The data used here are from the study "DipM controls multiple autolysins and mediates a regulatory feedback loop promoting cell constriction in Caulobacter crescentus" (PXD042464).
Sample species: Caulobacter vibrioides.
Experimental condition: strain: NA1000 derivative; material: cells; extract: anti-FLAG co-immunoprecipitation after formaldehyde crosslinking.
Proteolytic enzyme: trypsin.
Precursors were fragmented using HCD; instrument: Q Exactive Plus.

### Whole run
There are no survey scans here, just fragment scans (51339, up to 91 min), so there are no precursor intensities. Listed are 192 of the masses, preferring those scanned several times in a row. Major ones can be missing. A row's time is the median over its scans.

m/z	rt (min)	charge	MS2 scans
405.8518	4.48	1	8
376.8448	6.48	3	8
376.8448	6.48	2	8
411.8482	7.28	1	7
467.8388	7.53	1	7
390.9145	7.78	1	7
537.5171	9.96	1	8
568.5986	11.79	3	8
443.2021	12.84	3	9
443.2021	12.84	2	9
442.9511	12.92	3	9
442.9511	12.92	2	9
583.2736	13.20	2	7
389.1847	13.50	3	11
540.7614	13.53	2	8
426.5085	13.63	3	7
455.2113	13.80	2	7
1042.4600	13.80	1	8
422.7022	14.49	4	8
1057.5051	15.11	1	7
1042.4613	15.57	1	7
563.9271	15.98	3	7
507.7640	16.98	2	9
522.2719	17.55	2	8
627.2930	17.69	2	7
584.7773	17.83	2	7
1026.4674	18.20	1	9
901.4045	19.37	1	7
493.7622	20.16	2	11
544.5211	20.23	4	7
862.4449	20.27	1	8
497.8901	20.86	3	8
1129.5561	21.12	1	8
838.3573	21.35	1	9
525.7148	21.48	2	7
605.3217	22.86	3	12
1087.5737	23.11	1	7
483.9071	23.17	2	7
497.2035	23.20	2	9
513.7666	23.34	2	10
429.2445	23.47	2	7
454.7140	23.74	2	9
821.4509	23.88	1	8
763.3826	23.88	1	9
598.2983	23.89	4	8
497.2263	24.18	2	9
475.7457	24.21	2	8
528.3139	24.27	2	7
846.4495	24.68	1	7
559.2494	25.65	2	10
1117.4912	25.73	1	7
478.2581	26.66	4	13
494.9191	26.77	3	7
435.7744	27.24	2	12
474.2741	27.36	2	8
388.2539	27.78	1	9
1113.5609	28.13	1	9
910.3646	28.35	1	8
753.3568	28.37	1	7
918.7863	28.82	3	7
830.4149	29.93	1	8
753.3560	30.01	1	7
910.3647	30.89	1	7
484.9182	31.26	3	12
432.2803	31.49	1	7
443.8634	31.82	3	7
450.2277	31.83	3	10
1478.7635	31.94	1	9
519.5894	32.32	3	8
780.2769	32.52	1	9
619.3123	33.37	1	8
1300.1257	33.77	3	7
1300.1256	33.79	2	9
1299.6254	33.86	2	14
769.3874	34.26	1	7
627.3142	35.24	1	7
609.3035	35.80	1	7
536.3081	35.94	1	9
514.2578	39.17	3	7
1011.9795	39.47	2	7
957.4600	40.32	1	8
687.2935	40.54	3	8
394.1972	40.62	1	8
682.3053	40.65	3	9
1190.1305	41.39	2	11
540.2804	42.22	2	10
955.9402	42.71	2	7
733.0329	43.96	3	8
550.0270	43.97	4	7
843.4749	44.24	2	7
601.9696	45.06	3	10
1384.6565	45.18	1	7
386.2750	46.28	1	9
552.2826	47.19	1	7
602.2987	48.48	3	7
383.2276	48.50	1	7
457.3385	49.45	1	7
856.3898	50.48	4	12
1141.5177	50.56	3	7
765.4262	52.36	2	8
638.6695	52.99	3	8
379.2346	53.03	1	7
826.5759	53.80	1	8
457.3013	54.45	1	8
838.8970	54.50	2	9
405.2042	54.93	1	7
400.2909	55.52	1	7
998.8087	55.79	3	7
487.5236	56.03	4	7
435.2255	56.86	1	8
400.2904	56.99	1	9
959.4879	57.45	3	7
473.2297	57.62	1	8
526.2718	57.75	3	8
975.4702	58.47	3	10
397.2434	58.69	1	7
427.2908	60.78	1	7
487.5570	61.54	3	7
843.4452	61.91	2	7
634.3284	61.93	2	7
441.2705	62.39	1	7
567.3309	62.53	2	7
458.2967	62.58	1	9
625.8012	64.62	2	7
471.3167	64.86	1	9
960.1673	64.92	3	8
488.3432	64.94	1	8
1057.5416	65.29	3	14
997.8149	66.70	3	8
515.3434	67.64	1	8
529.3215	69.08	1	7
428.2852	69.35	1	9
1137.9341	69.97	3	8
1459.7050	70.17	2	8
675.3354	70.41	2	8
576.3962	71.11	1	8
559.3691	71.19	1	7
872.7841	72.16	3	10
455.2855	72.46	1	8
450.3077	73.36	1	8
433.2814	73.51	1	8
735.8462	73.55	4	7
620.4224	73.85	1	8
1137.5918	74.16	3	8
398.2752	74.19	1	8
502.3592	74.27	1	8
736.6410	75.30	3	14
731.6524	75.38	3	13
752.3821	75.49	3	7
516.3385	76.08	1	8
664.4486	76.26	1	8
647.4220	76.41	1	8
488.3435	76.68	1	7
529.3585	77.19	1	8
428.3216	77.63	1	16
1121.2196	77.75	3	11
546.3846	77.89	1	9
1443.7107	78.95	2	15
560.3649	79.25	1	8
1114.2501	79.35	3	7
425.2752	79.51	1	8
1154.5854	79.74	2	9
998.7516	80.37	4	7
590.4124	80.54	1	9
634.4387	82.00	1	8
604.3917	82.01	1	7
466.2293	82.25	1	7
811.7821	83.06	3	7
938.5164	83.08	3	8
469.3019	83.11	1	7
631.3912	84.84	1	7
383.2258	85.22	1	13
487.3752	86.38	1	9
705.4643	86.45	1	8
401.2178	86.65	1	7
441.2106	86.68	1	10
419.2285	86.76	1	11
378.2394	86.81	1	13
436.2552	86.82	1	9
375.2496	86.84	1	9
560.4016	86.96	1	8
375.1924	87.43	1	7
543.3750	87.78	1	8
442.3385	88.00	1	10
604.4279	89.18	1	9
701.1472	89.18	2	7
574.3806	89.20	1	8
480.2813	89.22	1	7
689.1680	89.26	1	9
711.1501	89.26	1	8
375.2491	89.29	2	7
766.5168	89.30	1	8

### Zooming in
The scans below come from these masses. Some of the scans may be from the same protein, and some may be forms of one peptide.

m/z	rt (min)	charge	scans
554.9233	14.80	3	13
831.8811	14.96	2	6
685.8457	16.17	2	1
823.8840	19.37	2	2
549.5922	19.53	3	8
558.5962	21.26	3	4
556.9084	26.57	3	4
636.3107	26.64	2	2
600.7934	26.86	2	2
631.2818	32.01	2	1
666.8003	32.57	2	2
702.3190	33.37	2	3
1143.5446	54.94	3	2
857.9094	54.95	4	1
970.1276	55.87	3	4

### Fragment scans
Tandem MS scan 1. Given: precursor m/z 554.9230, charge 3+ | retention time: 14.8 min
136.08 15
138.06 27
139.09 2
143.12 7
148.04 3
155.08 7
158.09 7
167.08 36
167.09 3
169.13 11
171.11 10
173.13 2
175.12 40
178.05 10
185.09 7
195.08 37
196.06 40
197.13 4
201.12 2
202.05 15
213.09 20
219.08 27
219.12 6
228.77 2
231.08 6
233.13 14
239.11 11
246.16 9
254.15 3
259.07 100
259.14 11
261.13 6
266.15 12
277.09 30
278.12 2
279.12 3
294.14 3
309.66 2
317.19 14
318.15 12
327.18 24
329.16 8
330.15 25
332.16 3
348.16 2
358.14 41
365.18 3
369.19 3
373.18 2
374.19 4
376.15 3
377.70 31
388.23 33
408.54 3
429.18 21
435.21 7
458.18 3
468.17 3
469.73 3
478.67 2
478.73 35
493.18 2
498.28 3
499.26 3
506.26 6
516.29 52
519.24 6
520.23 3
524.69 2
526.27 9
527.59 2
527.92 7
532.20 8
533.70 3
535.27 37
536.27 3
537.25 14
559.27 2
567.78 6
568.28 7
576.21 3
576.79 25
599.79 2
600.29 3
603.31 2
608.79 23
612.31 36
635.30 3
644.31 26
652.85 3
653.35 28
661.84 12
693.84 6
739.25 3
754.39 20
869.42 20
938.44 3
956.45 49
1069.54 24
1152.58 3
Best hit: EM[+15.9949]VAM[+15.9949]LSDTHQAAAR, 99%
Fragment annotation:
- 175.12: y_1
- 246.16: y_2
- 317.19: y_3
- 388.23: y_4
- 516.29: y_5
- 653.35: y_6
- 327.18: y_6 2+
- 754.39: y_7
- 377.70: y_7 2+
- 869.42: y_8
- 435.21: y_8 2+
- 956.45: y_9
- 478.73: y_9 2+
- 1069.54: y_10
- 535.27: y_10 2+
- 608.79: y_11 2+
- 644.31: y_12 2+
- 693.84: y_13 2+
- 277.09: b_2
- 376.15: b_3
- 158.09: y_1-NH3
- 499.26: y_5-NH3
- 369.19: y_7-NH3 2+
- 938.44: y_9-H2O
- 469.73: y_9-H2O 2+
- 526.27: y_10-H2O 2+
- 1152.58: y_11-CH4SO
- 576.79: y_11-CH4SO 2+
- 599.79: y_11-H2O 2+
- 612.31: y_12-CH4SO 2+
- 635.30: y_12-H2O 2+
- 661.84: y_13-CH4SO 2+
- 213.09: b_2-CH4SO
- 259.07: b_2-H2O
- 358.14: b_3-H2O
- 429.18: b_4-H2O
- 348.16: a_3
- 143.12: VA-CO internal
- 171.11: VA internal
- 173.13: LS-CO internal
- 201.12: LS internal
- 219.08: AM[+15.9949] internal
- 233.13: M[+15.9949]L-CO internal
- 239.11: TH internal
- 261.13: M[+15.9949]L internal
- 318.15: M[+15.9949]VA internal
- 332.16: AM[+15.9949]L internal
- 600.29: y_11-H2O 2+ isotope

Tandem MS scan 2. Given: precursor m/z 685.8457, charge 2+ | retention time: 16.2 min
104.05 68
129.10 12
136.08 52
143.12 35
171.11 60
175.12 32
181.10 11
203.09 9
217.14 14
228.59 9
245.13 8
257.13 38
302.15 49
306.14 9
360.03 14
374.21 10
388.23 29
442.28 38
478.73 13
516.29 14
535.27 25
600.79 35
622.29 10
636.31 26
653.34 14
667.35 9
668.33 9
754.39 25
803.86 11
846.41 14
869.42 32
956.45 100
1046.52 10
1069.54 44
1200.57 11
Compared with scan 1, the neutral mass is about 292.07 Da lighter. Recurring here: scan 1's y_5, y_6, y_7, y_8, y_9, y_9 2+, y_10 and y_10 2+.
Best hit: VAMLSDTHQAAAR, 99%
Fragment annotation:
- 175.12: y_1
- 388.23: y_4
- 516.29: y_5
- 653.34: y_6
- 754.39: y_7
- 869.42: y_8
- 956.45: y_9
- 478.73: y_9 2+
- 1069.54: y_10
- 535.27: y_10 2+
- 1200.57: y_11
- 600.79: y_11 2+
- 636.31: y_12 2+
- 171.11: b_2
- 302.15: b_3
- 143.12: a_2
- 203.09: AM internal
- 217.14: ML-CO internal
- 245.13: ML internal
- 104.05: M immonium

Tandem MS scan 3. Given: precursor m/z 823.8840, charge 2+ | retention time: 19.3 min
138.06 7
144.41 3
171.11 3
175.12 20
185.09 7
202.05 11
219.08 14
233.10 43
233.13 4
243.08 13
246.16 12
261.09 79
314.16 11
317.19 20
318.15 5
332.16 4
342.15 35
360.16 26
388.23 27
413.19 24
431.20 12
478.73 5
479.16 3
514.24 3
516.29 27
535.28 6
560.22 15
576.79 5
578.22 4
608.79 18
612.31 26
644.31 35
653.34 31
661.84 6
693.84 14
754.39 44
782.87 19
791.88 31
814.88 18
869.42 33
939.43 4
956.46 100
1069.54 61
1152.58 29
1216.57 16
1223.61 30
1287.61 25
Relative to scan 1, this peptide measures about 15.99 Da lighter. Recurring here: that scan's y_8, y_9, y_9 2+, y_10, y_10 2+, y_11 2+, y_12 2+ and y_13 2+. Shifted by that mass: that scan's b_2 to 261.09, b_3 to 360.16.
Best hit: EMVAM[+15.9949]LSDTHQAAAR, 99%
Fragment annotation:
- 175.12: y_1
- 246.16: y_2
- 317.19: y_3
- 388.23: y_4
- 516.29: y_5
- 653.34: y_6
- 754.39: y_7
- 869.42: y_8
- 956.46: y_9
- 478.73: y_9 2+
- 1069.54: y_10
- 535.28: y_10 2+
- 1216.57: y_11
- 608.79: y_11 2+
- 1287.61: y_12
- 644.31: y_12 2+
- 693.84: y_13 2+
- 261.09: b_2
- 360.16: b_3
- 431.20: b_4
- 939.43: y_9-NH3
- 1152.58: y_11-CH4SO
- 576.79: y_11-CH4SO 2+
- 1223.61: y_12-CH4SO
- 612.31: y_12-CH4SO 2+
- 661.84: y_13-CH4SO 2+
- 243.08: b_2-H2O
- 342.15: b_3-H2O
- 413.19: b_4-H2O
- 560.22: b_5-H2O
- 233.10: a_2
- 332.16: a_3
- 791.88: prec-CH4SO 2+
- 814.88: prec-H2O 2+
- 171.11: VA internal
- 219.08: AM[+15.9949] internal
- 318.15: VAM[+15.9949] internal

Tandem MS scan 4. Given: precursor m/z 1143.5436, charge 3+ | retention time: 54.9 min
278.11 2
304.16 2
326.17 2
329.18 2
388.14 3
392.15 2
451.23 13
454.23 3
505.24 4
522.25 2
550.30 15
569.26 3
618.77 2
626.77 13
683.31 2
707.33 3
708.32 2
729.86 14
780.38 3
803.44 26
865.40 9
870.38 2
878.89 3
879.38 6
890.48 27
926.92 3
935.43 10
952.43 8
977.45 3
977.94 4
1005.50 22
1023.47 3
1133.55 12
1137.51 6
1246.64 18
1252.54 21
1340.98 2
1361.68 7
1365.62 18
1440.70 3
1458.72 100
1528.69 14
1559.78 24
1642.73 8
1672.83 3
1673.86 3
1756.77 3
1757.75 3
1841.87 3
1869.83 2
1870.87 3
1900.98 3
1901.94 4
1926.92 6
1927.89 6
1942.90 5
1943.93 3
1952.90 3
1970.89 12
Best hit: MAYRANSASANDLYNNLTPDLQDSPGVVFER, 99%
Fragment annotation:
- 304.16: y_2
- 451.23: y_3
- 550.30: y_4
- 803.44: y_7
- 890.48: y_8
- 1005.50: y_9
- 1133.55: y_10
- 1246.64: y_11
- 1361.68: y_12
- 1458.72: y_13
- 729.86: y_13 2+
- 1559.78: y_14
- 780.38: y_14 2+
- 1672.83: y_15
- 522.25: b_4
- 707.33: b_6
- 865.40: b_8
- 952.43: b_9
- 1023.47: b_10
- 1137.51: b_11
- 569.26: b_11 2+
- 1252.54: b_12
- 626.77: b_12 2+
- 1365.62: b_13
- 683.31: b_13 2+
- 1528.69: b_14
- 1642.73: b_15
- 1756.77: b_16
- 878.89: b_16 2+
- 1869.83: b_17
- 935.43: b_17 2+
- 1970.89: b_18
- 1440.70: y_13-H2O
- 870.38: b_16-NH3 2+
- 926.92: b_17-NH3 2+
- 1952.90: b_18-H2O
- 977.45: b_18-NH3 2+
- 1841.87: a_17
- 1942.90: a_18
- 278.11: YN internal
- 326.17: PDL internal
- 329.18: NLT internal
- 388.14: SAND internal
- 392.15: YNN internal
- 454.23: PDLQ internal
- 505.24: LYNN internal

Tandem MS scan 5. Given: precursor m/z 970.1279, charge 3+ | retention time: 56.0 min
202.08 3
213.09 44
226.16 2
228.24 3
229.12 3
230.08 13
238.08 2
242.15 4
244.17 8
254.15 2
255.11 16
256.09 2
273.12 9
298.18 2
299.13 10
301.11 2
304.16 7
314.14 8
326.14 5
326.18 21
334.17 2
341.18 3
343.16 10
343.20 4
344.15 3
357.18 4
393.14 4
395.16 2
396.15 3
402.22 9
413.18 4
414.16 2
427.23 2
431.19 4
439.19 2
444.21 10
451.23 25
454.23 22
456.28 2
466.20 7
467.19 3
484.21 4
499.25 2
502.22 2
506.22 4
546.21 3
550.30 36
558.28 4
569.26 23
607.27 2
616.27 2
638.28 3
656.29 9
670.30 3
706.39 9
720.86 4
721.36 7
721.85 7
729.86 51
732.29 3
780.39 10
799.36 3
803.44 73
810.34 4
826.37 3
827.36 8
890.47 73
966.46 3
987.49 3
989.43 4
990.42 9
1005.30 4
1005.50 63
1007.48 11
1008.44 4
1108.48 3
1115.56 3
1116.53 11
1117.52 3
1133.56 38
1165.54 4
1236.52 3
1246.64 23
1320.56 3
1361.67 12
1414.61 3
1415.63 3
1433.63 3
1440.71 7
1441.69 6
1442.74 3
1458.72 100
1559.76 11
Best hit: ANSASANDLYNN[+0.9840]LTPDLQDSPGVVFER, 45%; or ANSASANDLYN[+0.9840]NLTPDLQDSPGVVFER, 35%; or ANSASAN[+0.9840]DLYNNLTPDLQDSPGVVFER, 10%; or ANSASANDLYNNLTPDLQDSPGVVFER as its M+1 isotope, 10%
Fragment annotation, assuming the first:
- 304.16: y_2
- 451.23: y_3
- 550.30: y_4
- 706.39: y_6
- 803.44: y_7
- 402.22: y_7 2+
- 890.47: y_8
- 1005.50: y_9
- 1133.56: y_10
- 1246.64: y_11
- 1361.67: y_12
- 1458.72: y_13
- 729.86: y_13 2+
- 1559.76: y_14
- 780.39: y_14 2+
- 273.12: b_3
- 344.15: b_4
- 431.19: b_5
- 502.22: b_6
- 616.27: b_7
- 1236.52: b_12
- 987.49: y_9-H2O
- 1116.53: y_10-NH3
- 558.28: y_10-H2O 2+
- 1440.71: y_13-H2O
- 1441.69: y_13-NH3
- 720.86: y_13-H2O 2+
- 255.11: b_3-H2O
- 256.09: b_3-NH3
- 413.18: b_5-H2O
- 414.16: b_5-NH3
- 484.21: b_6-H2O
- 826.37: b_9-H2O
- 827.36: b_9-NH3
- 989.43: b_10-H2O
- 990.42: b_10-NH3
- 1433.63: b_14-NH3
- 202.08: NS internal
- 213.09: PD internal
- 229.12: DL internal
- 230.08: ND internal
- 242.15: LQ internal
- 254.15: PGV internal
- 301.11: AND internal
- 314.14: TPD internal
- 341.18: SPGV internal
- 343.16: NDL internal
- 357.18: DLQ internal
- 393.14: YNN[+0.9840] internal
- 444.21: NN[+0.9840]LT internal
- 454.23: PDLQ internal
- 506.22: NDLY internal
- 569.26: PDLQD internal
- 656.29: PDLQDS internal
- 721.36: y_13-H2O 2+ isotope

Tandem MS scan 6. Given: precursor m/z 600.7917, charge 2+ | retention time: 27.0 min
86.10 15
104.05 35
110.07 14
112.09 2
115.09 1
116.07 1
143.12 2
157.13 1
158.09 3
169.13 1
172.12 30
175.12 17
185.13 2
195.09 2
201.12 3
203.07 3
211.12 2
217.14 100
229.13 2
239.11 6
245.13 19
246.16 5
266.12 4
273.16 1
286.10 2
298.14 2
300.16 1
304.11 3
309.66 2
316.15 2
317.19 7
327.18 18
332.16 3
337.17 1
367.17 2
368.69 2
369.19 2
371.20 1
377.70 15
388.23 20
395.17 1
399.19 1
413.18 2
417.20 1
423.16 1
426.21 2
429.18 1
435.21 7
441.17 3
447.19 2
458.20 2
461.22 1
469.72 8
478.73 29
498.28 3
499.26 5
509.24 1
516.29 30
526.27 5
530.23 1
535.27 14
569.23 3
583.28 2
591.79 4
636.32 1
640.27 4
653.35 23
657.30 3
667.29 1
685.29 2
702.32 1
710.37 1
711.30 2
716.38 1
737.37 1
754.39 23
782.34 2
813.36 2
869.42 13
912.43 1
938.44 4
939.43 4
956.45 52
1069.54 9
Relative to scan 2, the neutral mass is about 170.11 Da lighter. The peaks in common include that scan's y_5, y_6, y_7, y_8, y_9, y_9 2+, y_10 and y_10 2+.
Best hit: MLSDTHQAAAR, 99%
Fragment annotation:
- 175.12: y_1
- 246.16: y_2
- 317.19: y_3
- 388.23: y_4
- 516.29: y_5
- 653.35: y_6
- 327.18: y_6 2+
- 754.39: y_7
- 377.70: y_7 2+
- 869.42: y_8
- 435.21: y_8 2+
- 956.45: y_9
- 478.73: y_9 2+
- 1069.54: y_10
- 535.27: y_10 2+
- 245.13: b_2
- 332.16: b_3
- 447.19: b_4
- 685.29: b_6
- 813.36: b_7
- 158.09: y_1-NH3
- 229.13: y_2-NH3
- 300.16: y_3-NH3
- 371.20: y_4-NH3
- 499.26: y_5-NH3
- 636.32: y_6-NH3
- 737.37: y_7-NH3
- 368.69: y_7-H2O 2+
- 369.19: y_7-NH3 2+
- 426.21: y_8-H2O 2+
- 938.44: y_9-H2O
- 939.43: y_9-NH3
- 469.72: y_9-H2O 2+
- 526.27: y_10-H2O 2+
- 429.18: b_4-H2O
- 530.23: b_5-H2O
- 667.29: b_6-H2O
- 217.14: a_2
- 657.30: a_6
- 591.79: prec-H2O 2+
- 201.12: LS internal
- 203.07: SD internal
- 211.12: TH-CO internal
- 239.11: TH internal
- 266.12: HQ internal
- 286.10: SDT-H2O internal
- 298.14: LSD-H2O internal
- 304.11: SDT internal
- 316.15: LSD internal
- 367.17: THQ internal
- 417.20: LSDT internal
- 441.17: SDTH internal
- 86.10: L/I immonium
- 104.05: M immonium
- 110.07: H immonium
- 112.09: R-NH3 immonium

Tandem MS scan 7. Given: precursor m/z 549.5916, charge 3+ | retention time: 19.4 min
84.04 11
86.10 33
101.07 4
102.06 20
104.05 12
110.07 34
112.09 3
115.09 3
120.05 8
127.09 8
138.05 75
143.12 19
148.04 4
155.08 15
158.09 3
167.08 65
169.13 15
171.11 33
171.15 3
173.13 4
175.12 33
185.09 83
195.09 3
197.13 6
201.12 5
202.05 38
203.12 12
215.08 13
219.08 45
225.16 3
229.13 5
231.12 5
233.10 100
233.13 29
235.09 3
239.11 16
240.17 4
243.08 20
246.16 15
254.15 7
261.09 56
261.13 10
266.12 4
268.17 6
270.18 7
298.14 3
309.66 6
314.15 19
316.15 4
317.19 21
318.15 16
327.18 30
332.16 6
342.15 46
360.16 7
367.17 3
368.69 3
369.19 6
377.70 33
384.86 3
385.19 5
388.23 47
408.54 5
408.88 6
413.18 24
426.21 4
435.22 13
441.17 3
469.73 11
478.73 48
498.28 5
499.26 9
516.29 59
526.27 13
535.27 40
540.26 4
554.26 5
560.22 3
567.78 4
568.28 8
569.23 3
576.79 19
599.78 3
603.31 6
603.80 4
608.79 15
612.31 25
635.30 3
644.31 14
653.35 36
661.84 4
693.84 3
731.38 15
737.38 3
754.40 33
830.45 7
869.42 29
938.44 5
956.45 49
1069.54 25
Same neutral mass as scan 3, in a different charge state and at about the same time. Shared peaks include scan 3's y_8, y_9, y_9 2+, y_10, y_10 2+, y_11 2+, y_12 2+ and y_13 2+.
Best hit: EMVAM[+15.9949]LSDTHQAAAR, 99%
Fragment annotation:
- 175.12: y_1
- 246.16: y_2
- 317.19: y_3
- 388.23: y_4
- 516.29: y_5
- 653.35: y_6
- 327.18: y_6 2+
- 754.40: y_7
- 377.70: y_7 2+
- 869.42: y_8
- 435.22: y_8 2+
- 956.45: y_9
- 478.73: y_9 2+
- 1069.54: y_10
- 535.27: y_10 2+
- 608.79: y_11 2+
- 644.31: y_12 2+
- 693.84: y_13 2+
- 261.09: b_2
- 360.16: b_3
- 158.09: y_1-NH3
- 229.13: y_2-NH3
- 499.26: y_5-NH3
- 368.69: y_7-H2O 2+
- 369.19: y_7-NH3 2+
- 426.21: y_8-H2O 2+
- 938.44: y_9-H2O
- 469.73: y_9-H2O 2+
- 526.27: y_10-H2O 2+
- 576.79: y_11-CH4SO 2+
- 599.78: y_11-H2O 2+
- 612.31: y_12-CH4SO 2+
- 635.30: y_12-H2O 2+
- 661.84: y_13-CH4SO 2+
- 243.08: b_2-H2O
- 342.15: b_3-H2O
- 413.18: b_4-H2O
- 560.22: b_5-H2O
- 102.06: a_1
- 233.10: a_2
- 332.16: a_3
- 143.12: VA-CO internal
- 171.11: VA internal
- 173.13: LS-CO internal
- 201.12: LS internal
- 203.12: MV-CO internal
- 219.08: AM[+15.9949] internal
- 231.12: MV internal
- 233.13: M[+15.9949]L-CO internal
- 239.11: TH internal
- 261.13: M[+15.9949]L internal
- 266.12: HQ internal
- 298.14: LSD-H2O internal
- 316.15: LSD internal
- 318.15: VAM[+15.9949] internal
- 367.17: THQ internal
- 441.17: SDTH internal
- 84.04: E-H2O immonium
- 86.10: L/I immonium
- 101.07: Q immonium
- 104.05: M immonium
- 110.07: H immonium
- 112.09: R-NH3 immonium

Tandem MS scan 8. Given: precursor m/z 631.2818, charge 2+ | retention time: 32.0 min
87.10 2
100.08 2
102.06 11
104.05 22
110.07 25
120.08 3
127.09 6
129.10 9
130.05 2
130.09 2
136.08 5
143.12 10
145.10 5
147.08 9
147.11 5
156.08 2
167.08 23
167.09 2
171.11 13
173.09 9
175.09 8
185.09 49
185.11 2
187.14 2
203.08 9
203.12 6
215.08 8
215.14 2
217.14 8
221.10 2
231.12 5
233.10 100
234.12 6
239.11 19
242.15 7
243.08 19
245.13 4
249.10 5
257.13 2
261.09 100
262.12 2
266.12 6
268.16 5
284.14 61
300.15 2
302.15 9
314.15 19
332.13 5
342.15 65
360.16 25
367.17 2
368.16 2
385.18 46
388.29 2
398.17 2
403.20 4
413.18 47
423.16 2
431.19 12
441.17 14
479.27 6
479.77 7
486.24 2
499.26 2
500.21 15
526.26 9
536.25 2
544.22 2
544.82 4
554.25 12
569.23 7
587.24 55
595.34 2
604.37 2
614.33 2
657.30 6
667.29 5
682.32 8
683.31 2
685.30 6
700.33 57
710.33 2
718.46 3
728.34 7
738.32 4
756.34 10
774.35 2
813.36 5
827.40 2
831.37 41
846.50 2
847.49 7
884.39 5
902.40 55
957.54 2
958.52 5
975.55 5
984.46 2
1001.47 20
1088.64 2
Against scan 3, this peptide measures about 385.20 Da lighter. Shared peaks include that scan's b_2, b_3 and b_4. Moved by the same mass: that scan's y_11 to 831.37 (y_7 here), y_12 to 902.40 (y_8 here).
Best hit: EMVAMLSDTHQ, 99%
Fragment annotation:
- 147.08: y_1
- 284.14: y_2
- 385.18: y_3
- 500.21: y_4
- 587.24: y_5
- 700.33: y_6
- 831.37: y_7
- 902.40: y_8
- 1001.47: y_9
- 261.09: b_2
- 360.16: b_3
- 431.19: b_4
- 130.05: y_1-NH3
- 266.12: y_2-H2O
- 367.17: y_3-H2O
- 569.23: y_5-H2O
- 682.32: y_6-H2O
- 813.36: y_7-H2O
- 884.39: y_8-H2O
- 243.08: b_2-H2O
- 342.15: b_3-H2O
- 413.18: b_4-H2O
- 544.22: b_5-H2O
- 657.30: b_6-H2O
- 102.06: a_1
- 233.10: a_2
- 403.20: a_4
- 143.12: VA-CO internal
- 171.11: VA internal
- 175.09: AM-CO internal
- 203.08: AM internal
- 203.12: MV-CO internal
- 217.14: ML-CO internal
- 221.10: TH-H2O internal
- 231.12: MV internal
- 239.11: TH internal
- 245.13: ML internal
- 302.15: MVA internal
- 441.17: SDTH internal
- 104.05: M immonium
- 110.07: H immonium

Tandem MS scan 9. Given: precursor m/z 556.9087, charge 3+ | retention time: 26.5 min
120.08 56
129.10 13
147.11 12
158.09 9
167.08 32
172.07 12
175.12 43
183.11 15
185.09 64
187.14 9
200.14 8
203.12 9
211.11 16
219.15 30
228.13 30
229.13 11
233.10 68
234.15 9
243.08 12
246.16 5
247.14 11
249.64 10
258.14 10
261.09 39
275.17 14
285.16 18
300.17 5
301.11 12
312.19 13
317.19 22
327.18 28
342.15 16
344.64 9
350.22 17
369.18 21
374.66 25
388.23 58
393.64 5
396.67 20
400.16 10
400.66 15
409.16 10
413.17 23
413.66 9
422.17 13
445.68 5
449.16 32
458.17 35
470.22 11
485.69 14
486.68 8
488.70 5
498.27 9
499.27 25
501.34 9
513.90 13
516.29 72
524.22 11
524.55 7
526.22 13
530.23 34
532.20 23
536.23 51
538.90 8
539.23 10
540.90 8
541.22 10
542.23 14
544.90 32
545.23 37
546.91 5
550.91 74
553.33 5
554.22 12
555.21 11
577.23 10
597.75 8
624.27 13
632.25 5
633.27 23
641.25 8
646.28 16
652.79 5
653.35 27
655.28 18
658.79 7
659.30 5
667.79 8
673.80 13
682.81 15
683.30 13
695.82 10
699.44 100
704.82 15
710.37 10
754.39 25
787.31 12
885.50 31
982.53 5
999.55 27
Compared with scan 1, this peptide measures about 5.96 Da heavier. Recurring here: scan 1's y_1, y_2, y_3, y_4, y_5, y_6, y_6 2+ and y_7.
Best hit: EMVAMLSDTHQAAAR + a calcium ion in place of two protons (+37.947 Da) (site open), 90%
Fragment annotation:
- 175.12: y_1
- 246.16: y_2
- 317.19: y_3
- 388.23: y_4
- 516.29: y_5
- 653.35: y_6
- 327.18: y_6 2+
- 754.39: y_7
- 655.28: y_12 2+
- 704.82: y_13 2+
- 470.22: y_13 3+
- 513.90: y_14 3+
- 261.09: b_2
- 577.23: b_10 2+
- 641.25: b_11 2+
- 158.09: y_1-NH3
- 229.13: y_2-NH3
- 300.17: y_3-NH3
- 499.27: y_5-NH3
- 445.68: y_8-NH3 2+
- 488.70: y_9-H2O 2+
- 545.23: y_10-H2O 2+
- 646.28: y_12-H2O 2+
- 695.82: y_13-H2O 2+
- 243.08: b_2-H2O
- 342.15: b_3-H2O
- 632.25: b_11-H2O 2+
- 233.10: a_2
- 550.91: prec-H2O 3+

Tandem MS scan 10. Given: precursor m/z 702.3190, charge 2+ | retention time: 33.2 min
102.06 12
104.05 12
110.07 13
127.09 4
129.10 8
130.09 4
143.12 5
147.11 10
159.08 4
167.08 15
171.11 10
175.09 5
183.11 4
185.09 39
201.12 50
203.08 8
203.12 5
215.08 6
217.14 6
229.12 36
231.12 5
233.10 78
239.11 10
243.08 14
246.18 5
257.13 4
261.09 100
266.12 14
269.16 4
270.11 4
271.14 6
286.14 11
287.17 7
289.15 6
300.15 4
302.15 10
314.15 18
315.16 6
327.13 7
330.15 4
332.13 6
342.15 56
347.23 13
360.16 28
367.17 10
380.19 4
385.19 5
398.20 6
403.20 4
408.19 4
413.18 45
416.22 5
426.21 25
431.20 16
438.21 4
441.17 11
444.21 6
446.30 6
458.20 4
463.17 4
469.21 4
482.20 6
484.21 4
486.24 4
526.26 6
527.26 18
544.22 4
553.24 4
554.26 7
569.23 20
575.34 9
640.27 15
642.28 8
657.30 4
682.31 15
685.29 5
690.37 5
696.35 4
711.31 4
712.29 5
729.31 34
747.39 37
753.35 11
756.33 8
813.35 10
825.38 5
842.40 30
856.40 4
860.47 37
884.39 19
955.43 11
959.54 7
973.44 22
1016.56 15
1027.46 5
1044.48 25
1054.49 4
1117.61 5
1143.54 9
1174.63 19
Relative to scan 8, this peptide measures about 142.07 Da heavier. The peaks in common include scan 8's b_2, b_3 and b_4. Moved by the same mass: that scan's y_1 to 289.15 (y_3 here), y_2 to 426.21 (y_4 here), y_3 to 527.26 (y_5 here), y_4 to 642.28 (y_6 here), y_5 to 729.31 (y_7 here).
Best hit: EMVAMLSDTHQAA, 99%
Fragment annotation:
- 289.15: y_3
- 426.21: y_4
- 527.26: y_5
- 642.28: y_6
- 729.31: y_7
- 842.40: y_8
- 973.44: y_9
- 1044.48: y_10
- 1143.54: y_11
- 261.09: b_2
- 360.16: b_3
- 431.20: b_4
- 271.14: y_3-H2O
- 711.31: y_7-H2O
- 712.29: y_7-NH3
- 825.38: y_8-NH3
- 955.43: y_9-H2O
- 1027.46: y_10-NH3
- 243.08: b_2-H2O
- 342.15: b_3-H2O
- 413.18: b_4-H2O
- 544.22: b_5-H2O
- 657.30: b_6-H2O
- 102.06: a_1
- 233.10: a_2
- 403.20: a_4
- 143.12: VA-CO internal
- 171.11: VA internal
- 175.09: AM-CO internal
- 183.11: LS-H2O internal
- 201.12: LS internal
- 203.08: AM internal
- 203.12: MV-CO internal
- 231.12: MV internal
- 239.11: TH internal
- 266.12: HQ internal
- 302.15: MVA internal
- 367.17: THQ internal
- 438.21: THQA internal
- 441.17: SDTH internal
- 482.20: DTHQ internal
- 104.05: M immonium
- 110.07: H immonium

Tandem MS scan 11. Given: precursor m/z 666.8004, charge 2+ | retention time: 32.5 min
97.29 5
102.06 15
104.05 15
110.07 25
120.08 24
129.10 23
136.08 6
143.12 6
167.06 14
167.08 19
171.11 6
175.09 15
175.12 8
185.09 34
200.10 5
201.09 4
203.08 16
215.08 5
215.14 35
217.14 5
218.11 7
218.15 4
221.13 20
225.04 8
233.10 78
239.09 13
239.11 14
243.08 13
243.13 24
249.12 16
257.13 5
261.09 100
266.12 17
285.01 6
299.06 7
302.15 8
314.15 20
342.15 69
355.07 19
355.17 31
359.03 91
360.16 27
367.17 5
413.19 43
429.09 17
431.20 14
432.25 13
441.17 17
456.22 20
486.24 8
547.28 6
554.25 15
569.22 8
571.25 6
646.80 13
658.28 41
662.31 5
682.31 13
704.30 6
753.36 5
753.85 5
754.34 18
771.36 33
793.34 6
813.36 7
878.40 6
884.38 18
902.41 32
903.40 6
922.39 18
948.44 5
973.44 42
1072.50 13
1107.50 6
Compared with scan 8, the neutral mass is about 71.04 Da heavier. Recurring here: scan 8's b_2, b_3 and b_4. Shifted by that mass: that scan's y_1 to 218.11 (y_2 here), y_2 to 355.17 (y_3 here), y_3 to 456.22 (y_4 here), y_4 to 571.25 (y_5 here), y_5 to 658.28 (y_6 here).
Best hit: EMVAMLSDTHQA, 99%
Fragment annotation:
- 218.11: y_2
- 355.17: y_3
- 456.22: y_4
- 571.25: y_5
- 658.28: y_6
- 771.36: y_7
- 902.41: y_8
- 973.44: y_9
- 1072.50: y_10
- 261.09: b_2
- 360.16: b_3
- 431.20: b_4
- 200.10: y_2-H2O
- 201.09: y_2-NH3
- 754.34: y_7-NH3
- 884.38: y_8-H2O
- 243.08: b_2-H2O
- 342.15: b_3-H2O
- 413.19: b_4-H2O
- 102.06: a_1
- 233.10: a_2
- 143.12: VA-CO internal
- 171.11: VA internal
- 175.09: AM-CO internal
- 203.08: AM internal
- 239.11: TH internal
- 266.12: HQ internal
- 302.15: MVA internal
- 367.17: THQ internal
- 441.17: SDTH internal
- 104.05: M immonium
- 110.07: H immonium

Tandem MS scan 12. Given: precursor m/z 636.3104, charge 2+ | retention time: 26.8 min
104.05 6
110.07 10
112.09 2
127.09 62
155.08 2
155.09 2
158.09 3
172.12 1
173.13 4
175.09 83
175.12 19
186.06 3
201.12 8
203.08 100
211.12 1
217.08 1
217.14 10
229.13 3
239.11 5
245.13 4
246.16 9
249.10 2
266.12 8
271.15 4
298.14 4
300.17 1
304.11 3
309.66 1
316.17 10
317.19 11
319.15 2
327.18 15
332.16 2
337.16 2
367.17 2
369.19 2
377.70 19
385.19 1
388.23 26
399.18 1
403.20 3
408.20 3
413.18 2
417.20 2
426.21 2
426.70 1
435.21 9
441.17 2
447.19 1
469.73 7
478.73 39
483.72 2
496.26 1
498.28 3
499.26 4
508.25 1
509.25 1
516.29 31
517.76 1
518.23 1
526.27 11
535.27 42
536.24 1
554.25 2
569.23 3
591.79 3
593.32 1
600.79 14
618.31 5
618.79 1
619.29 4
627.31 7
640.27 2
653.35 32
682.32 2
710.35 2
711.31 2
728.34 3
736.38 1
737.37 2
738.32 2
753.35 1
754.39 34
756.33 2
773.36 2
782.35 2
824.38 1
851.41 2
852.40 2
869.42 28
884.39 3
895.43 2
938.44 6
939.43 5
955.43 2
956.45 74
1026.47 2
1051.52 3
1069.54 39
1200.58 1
Compared with scan 6, this peptide measures about 71.04 Da heavier. The peaks in common include that scan's y_7, y_7 2+, y_8, y_8 2+, y_9, y_9 2+, y_10 and y_10 2+. Shifted by that mass: that scan's b_2 to 316.17 (b_3 here), b_3 to 403.20 (b_4 here), b_4 to 518.23 (b_5 here), b_6 to 756.33 (b_7 here), b_7 to 884.39 (b_8 here).
Best hit: AMLSDTHQAAAR, 99%
Fragment annotation:
- 175.12: y_1
- 246.16: y_2
- 317.19: y_3
- 388.23: y_4
- 516.29: y_5
- 653.35: y_6
- 327.18: y_6 2+
- 754.39: y_7
- 377.70: y_7 2+
- 869.42: y_8
- 435.21: y_8 2+
- 956.45: y_9
- 478.73: y_9 2+
- 1069.54: y_10
- 535.27: y_10 2+
- 1200.58: y_11
- 600.79: y_11 2+
- 203.08: b_2
- 316.17: b_3
- 403.20: b_4
- 518.23: b_5
- 756.33: b_7
- 884.39: b_8
- 955.43: b_9
- 1026.47: b_10
- 158.09: y_1-NH3
- 229.13: y_2-NH3
- 300.17: y_3-NH3
- 499.26: y_5-NH3
- 736.38: y_7-H2O
- 737.37: y_7-NH3
- 369.19: y_7-NH3 2+
- 851.41: y_8-H2O
- 852.40: y_8-NH3
- 426.21: y_8-H2O 2+
- 426.70: y_8-NH3 2+
- 938.44: y_9-H2O
- 939.43: y_9-NH3
- 469.73: y_9-H2O 2+
- 1051.52: y_10-H2O
- 526.27: y_10-H2O 2+
- 591.79: y_11-H2O 2+
- 385.19: b_4-H2O
- 738.32: b_7-H2O
- 175.09: a_2
- 728.34: a_7
- 627.31: prec-H2O 2+
- 173.13: LS-CO internal
- 201.12: LS internal
- 211.12: TH-CO internal
- 217.08: DT internal
- 217.14: ML-CO internal
- 239.11: TH internal
- 245.13: ML internal
- 266.12: HQ internal
- 304.11: SDT internal
- 332.16: MLS internal
- 337.16: HQA internal
- 367.17: THQ internal
- 408.20: HQAA internal
- 417.20: LSDT internal
- 441.17: SDTH internal
- 447.19: MLSD internal
- 104.05: M immonium
- 110.07: H immonium
- 112.09: R-NH3 immonium

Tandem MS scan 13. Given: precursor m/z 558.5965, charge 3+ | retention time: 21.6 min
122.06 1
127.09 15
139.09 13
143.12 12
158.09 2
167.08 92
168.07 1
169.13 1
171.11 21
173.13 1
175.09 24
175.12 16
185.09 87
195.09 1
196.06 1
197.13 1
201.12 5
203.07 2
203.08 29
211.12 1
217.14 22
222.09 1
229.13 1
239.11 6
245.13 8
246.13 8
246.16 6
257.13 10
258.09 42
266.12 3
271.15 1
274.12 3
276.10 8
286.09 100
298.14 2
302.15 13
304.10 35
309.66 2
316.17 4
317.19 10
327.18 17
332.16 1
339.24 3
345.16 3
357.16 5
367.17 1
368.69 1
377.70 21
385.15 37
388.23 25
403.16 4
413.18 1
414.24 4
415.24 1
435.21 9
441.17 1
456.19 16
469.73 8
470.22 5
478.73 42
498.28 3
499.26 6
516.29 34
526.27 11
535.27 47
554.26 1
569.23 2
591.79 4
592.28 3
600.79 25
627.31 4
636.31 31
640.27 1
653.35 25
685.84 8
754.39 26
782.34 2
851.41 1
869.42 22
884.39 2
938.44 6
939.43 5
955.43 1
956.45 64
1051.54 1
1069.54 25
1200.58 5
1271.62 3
Best hit: [+43.0058]-EMVAMLSDTHQAAAR, 40%
Fragment annotation:
- 175.12: y_1
- 246.16: y_2
- 317.19: y_3
- 388.23: y_4
- 516.29: y_5
- 653.35: y_6
- 327.18: y_6 2+
- 754.39: y_7
- 377.70: y_7 2+
- 869.42: y_8
- 435.21: y_8 2+
- 956.45: y_9
- 478.73: y_9 2+
- 1069.54: y_10
- 535.27: y_10 2+
- 1200.58: y_11
- 600.79: y_11 2+
- 1271.62: y_12
- 636.31: y_12 2+
- 685.84: y_13 2+
- 304.10: b_2
- 403.16: b_3
- 158.09: y_1-NH3
- 229.13: y_2-NH3
- 499.26: y_5-NH3
- 368.69: y_7-H2O 2+
- 851.41: y_8-H2O
- 938.44: y_9-H2O
- 939.43: y_9-NH3
- 469.73: y_9-H2O 2+
- 470.22: y_9-NH3 2+
- 1051.54: y_10-H2O
- 526.27: y_10-H2O 2+
- 591.79: y_11-H2O 2+
- 592.28: y_11-NH3 2+
- 627.31: y_12-H2O 2+
- 286.09: b_2-H2O
- 385.15: b_3-H2O
- 456.19: b_4-H2O
- 276.10: a_2
- 143.12: VA-CO internal
- 171.11: VA internal
- 173.13: LS-CO internal
- 175.09: AM-CO internal
- 201.12: LS internal
- 203.07: SD internal
- 203.08: AM internal
- 211.12: TH-CO internal
- 217.14: ML-CO internal
- 239.11: TH internal
- 245.13: ML internal
- 266.12: HQ internal
- 302.15: MVA internal
- 316.17: AML internal
- 332.16: MLS internal
- 367.17: THQ internal
- 415.24: VAML internal
- 441.17: SDTH internal

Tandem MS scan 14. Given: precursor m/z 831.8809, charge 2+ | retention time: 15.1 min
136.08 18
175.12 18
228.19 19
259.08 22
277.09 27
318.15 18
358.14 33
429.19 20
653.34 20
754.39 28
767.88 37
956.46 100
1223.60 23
Same neutral mass as scan 1, at another charge and at about the same time. Recurring here: that scan's b_2, y_1, y_6, y_7 and y_9.
Best hit: EM[+15.9949]VAM[+15.9949]LSDTHQAAAR, 90%
Fragment annotation:
- 175.12: y_1
- 653.34: y_6
- 754.39: y_7
- 956.46: y_9
- 277.09: b_2
- 259.08: b_2-H2O
- 358.14: b_3-H2O
- 429.19: b_4-H2O
- 318.15: M[+15.9949]VA internal

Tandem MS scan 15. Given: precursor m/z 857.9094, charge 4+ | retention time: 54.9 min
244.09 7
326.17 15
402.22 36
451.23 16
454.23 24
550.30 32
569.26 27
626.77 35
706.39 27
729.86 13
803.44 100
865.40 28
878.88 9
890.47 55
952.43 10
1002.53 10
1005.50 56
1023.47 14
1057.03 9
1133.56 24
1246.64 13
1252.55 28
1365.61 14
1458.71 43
The same neutral mass as scan 4, in a different charge state and at about the same time. Recurring here: that scan's y_4, y_7, y_8, y_9, y_10, y_11, y_13 and y_13 2+.
Best hit: MAYRANSASANDLYNNLTPDLQDSPGVVFER, 99%
Fragment annotation:
- 451.23: y_3
- 550.30: y_4
- 706.39: y_6
- 803.44: y_7
- 402.22: y_7 2+
- 890.47: y_8
- 1005.50: y_9
- 1133.56: y_10
- 1246.64: y_11
- 1458.71: y_13
- 729.86: y_13 2+
- 865.40: b_8
- 952.43: b_9
- 1023.47: b_10
- 569.26: b_11 2+
- 1252.55: b_12
- 626.77: b_12 2+
- 1365.61: b_13
- 878.88: b_16 2+
- 244.09: QD internal
- 326.17: PDL internal
- 454.23: PDLQ internal

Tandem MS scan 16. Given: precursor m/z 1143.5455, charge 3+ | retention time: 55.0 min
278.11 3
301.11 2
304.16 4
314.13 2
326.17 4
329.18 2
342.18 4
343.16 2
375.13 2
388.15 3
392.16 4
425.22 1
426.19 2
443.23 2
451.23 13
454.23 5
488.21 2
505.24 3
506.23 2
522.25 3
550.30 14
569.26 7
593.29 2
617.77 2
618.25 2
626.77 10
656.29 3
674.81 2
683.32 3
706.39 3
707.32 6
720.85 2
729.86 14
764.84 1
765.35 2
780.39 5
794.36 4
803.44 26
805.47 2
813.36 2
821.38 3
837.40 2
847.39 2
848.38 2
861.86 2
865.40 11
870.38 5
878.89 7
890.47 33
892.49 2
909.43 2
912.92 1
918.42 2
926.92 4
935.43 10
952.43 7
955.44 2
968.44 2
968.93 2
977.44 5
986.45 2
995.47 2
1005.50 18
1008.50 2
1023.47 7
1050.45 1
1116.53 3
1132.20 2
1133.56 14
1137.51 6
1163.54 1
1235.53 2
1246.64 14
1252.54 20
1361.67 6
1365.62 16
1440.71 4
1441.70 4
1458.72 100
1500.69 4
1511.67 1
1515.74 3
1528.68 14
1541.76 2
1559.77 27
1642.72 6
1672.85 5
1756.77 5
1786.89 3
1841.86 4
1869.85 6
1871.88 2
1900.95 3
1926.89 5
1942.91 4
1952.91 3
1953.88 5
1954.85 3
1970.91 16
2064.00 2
Same precursor as scan 4 and at about the same time. Recurring here: that scan's y_10, y_11, y_12, y_13, y_13 2+, y_14, y_14 2+ and y_15.
Best hit: MAYRANSASANDLYNNLTPDLQDSPGVVFER, 99%
Fragment annotation:
- 304.16: y_2
- 451.23: y_3
- 550.30: y_4
- 706.39: y_6
- 803.44: y_7
- 890.47: y_8
- 1005.50: y_9
- 1133.56: y_10
- 1246.64: y_11
- 1361.67: y_12
- 1458.72: y_13
- 729.86: y_13 2+
- 1559.77: y_14
- 780.39: y_14 2+
- 1672.85: y_15
- 1786.89: y_16
- 1900.95: y_17
- 2064.00: y_18
- 522.25: b_4
- 593.29: b_5
- 707.32: b_6
- 794.36: b_7
- 865.40: b_8
- 952.43: b_9
- 1023.47: b_10
- 1137.51: b_11
- 569.26: b_11 2+
- 1252.54: b_12
- 626.77: b_12 2+
- 1365.62: b_13
- 683.32: b_13 2+
- 1528.68: b_14
- 764.84: b_14 2+
- 1642.72: b_15
- 1756.77: b_16
- 878.89: b_16 2+
- 1869.85: b_17
- 935.43: b_17 2+
- 1970.91: b_18
- 1116.53: y_10-NH3
- 1440.71: y_13-H2O
- 1441.70: y_13-NH3
- 720.85: y_13-H2O 2+
- 1541.76: y_14-H2O
- 847.39: b_8-H2O
- 848.38: b_8-NH3
- 617.77: b_12-H2O 2+
- 674.81: b_13-NH3 2+
- 1511.67: b_14-NH3
- 813.36: b_15-NH3 2+
- 870.38: b_16-NH3 2+
- 926.92: b_17-NH3 2+
- 1953.88: b_18-NH3
- 977.44: b_18-NH3 2+
- 837.40: a_8
- 995.47: a_10
- 1500.69: a_14
- 1841.86: a_17
- 1942.91: a_18
- 278.11: YN internal
- 301.11: AND internal
- 314.13: TPD internal
- 326.17: PDL internal
- 329.18: NLT internal
- 342.18: NNL internal
- 388.15: SAND internal
- 392.16: YNN internal
- 443.23: NNLT internal
- 454.23: PDLQ internal
- 505.24: LYNN internal
- 656.29: PDLQDS internal
- 765.35: b_14 2+ isotope

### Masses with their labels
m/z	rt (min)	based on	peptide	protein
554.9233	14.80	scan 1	EM[+15.9949]VAM[+15.9949]LSDTHQAAAR	sdpA
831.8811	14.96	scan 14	EM[+15.9949]VAM[+15.9949]LSDTHQAAAR	sdpA
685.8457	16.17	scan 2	VAMLSDTHQAAAR	sdpA
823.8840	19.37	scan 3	EMVAM[+15.9949]LSDTHQAAAR	sdpA
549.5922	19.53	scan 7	EMVAM[+15.9949]LSDTHQAAAR	sdpA
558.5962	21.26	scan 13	[+43.0058]-EMVAMLSDTHQAAAR (only a guess)	sdpA, if the peptide is right
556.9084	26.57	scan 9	EMVAMLSDTHQAAAR and a calcium ion in place of two protons (+37.947 Da), position not fixed by the fragments	sdpA
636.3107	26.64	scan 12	AMLSDTHQAAAR	sdpA
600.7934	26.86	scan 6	MLSDTHQAAAR	sdpA
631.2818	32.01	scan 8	EMVAMLSDTHQ	sdpA
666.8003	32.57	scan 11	EMVAMLSDTHQA	sdpA
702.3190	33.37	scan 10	EMVAMLSDTHQAA	sdpA
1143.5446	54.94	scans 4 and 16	MAYRANSASANDLYNNLTPDLQDSPGVVFER	sdpA
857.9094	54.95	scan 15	MAYRANSASANDLYNNLTPDLQDSPGVVFER	sdpA
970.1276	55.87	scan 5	ANSASANDLYNN[+0.9840]LTPDLQDSPGVVFER (modification uncertain)	sdpA

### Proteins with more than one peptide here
- Scans 1, 2, 3, 4, 5, 6, 7, 8, 9, 10, 11, 12, 14, 15 and 16: 9 peptides of Soluble lytic murein transglycosylase SdpA (sdpA, A0A0H3C7P1). These scans cover residues 224-238 and 241-271 of its 699 residues. Scan 13 may belong here too.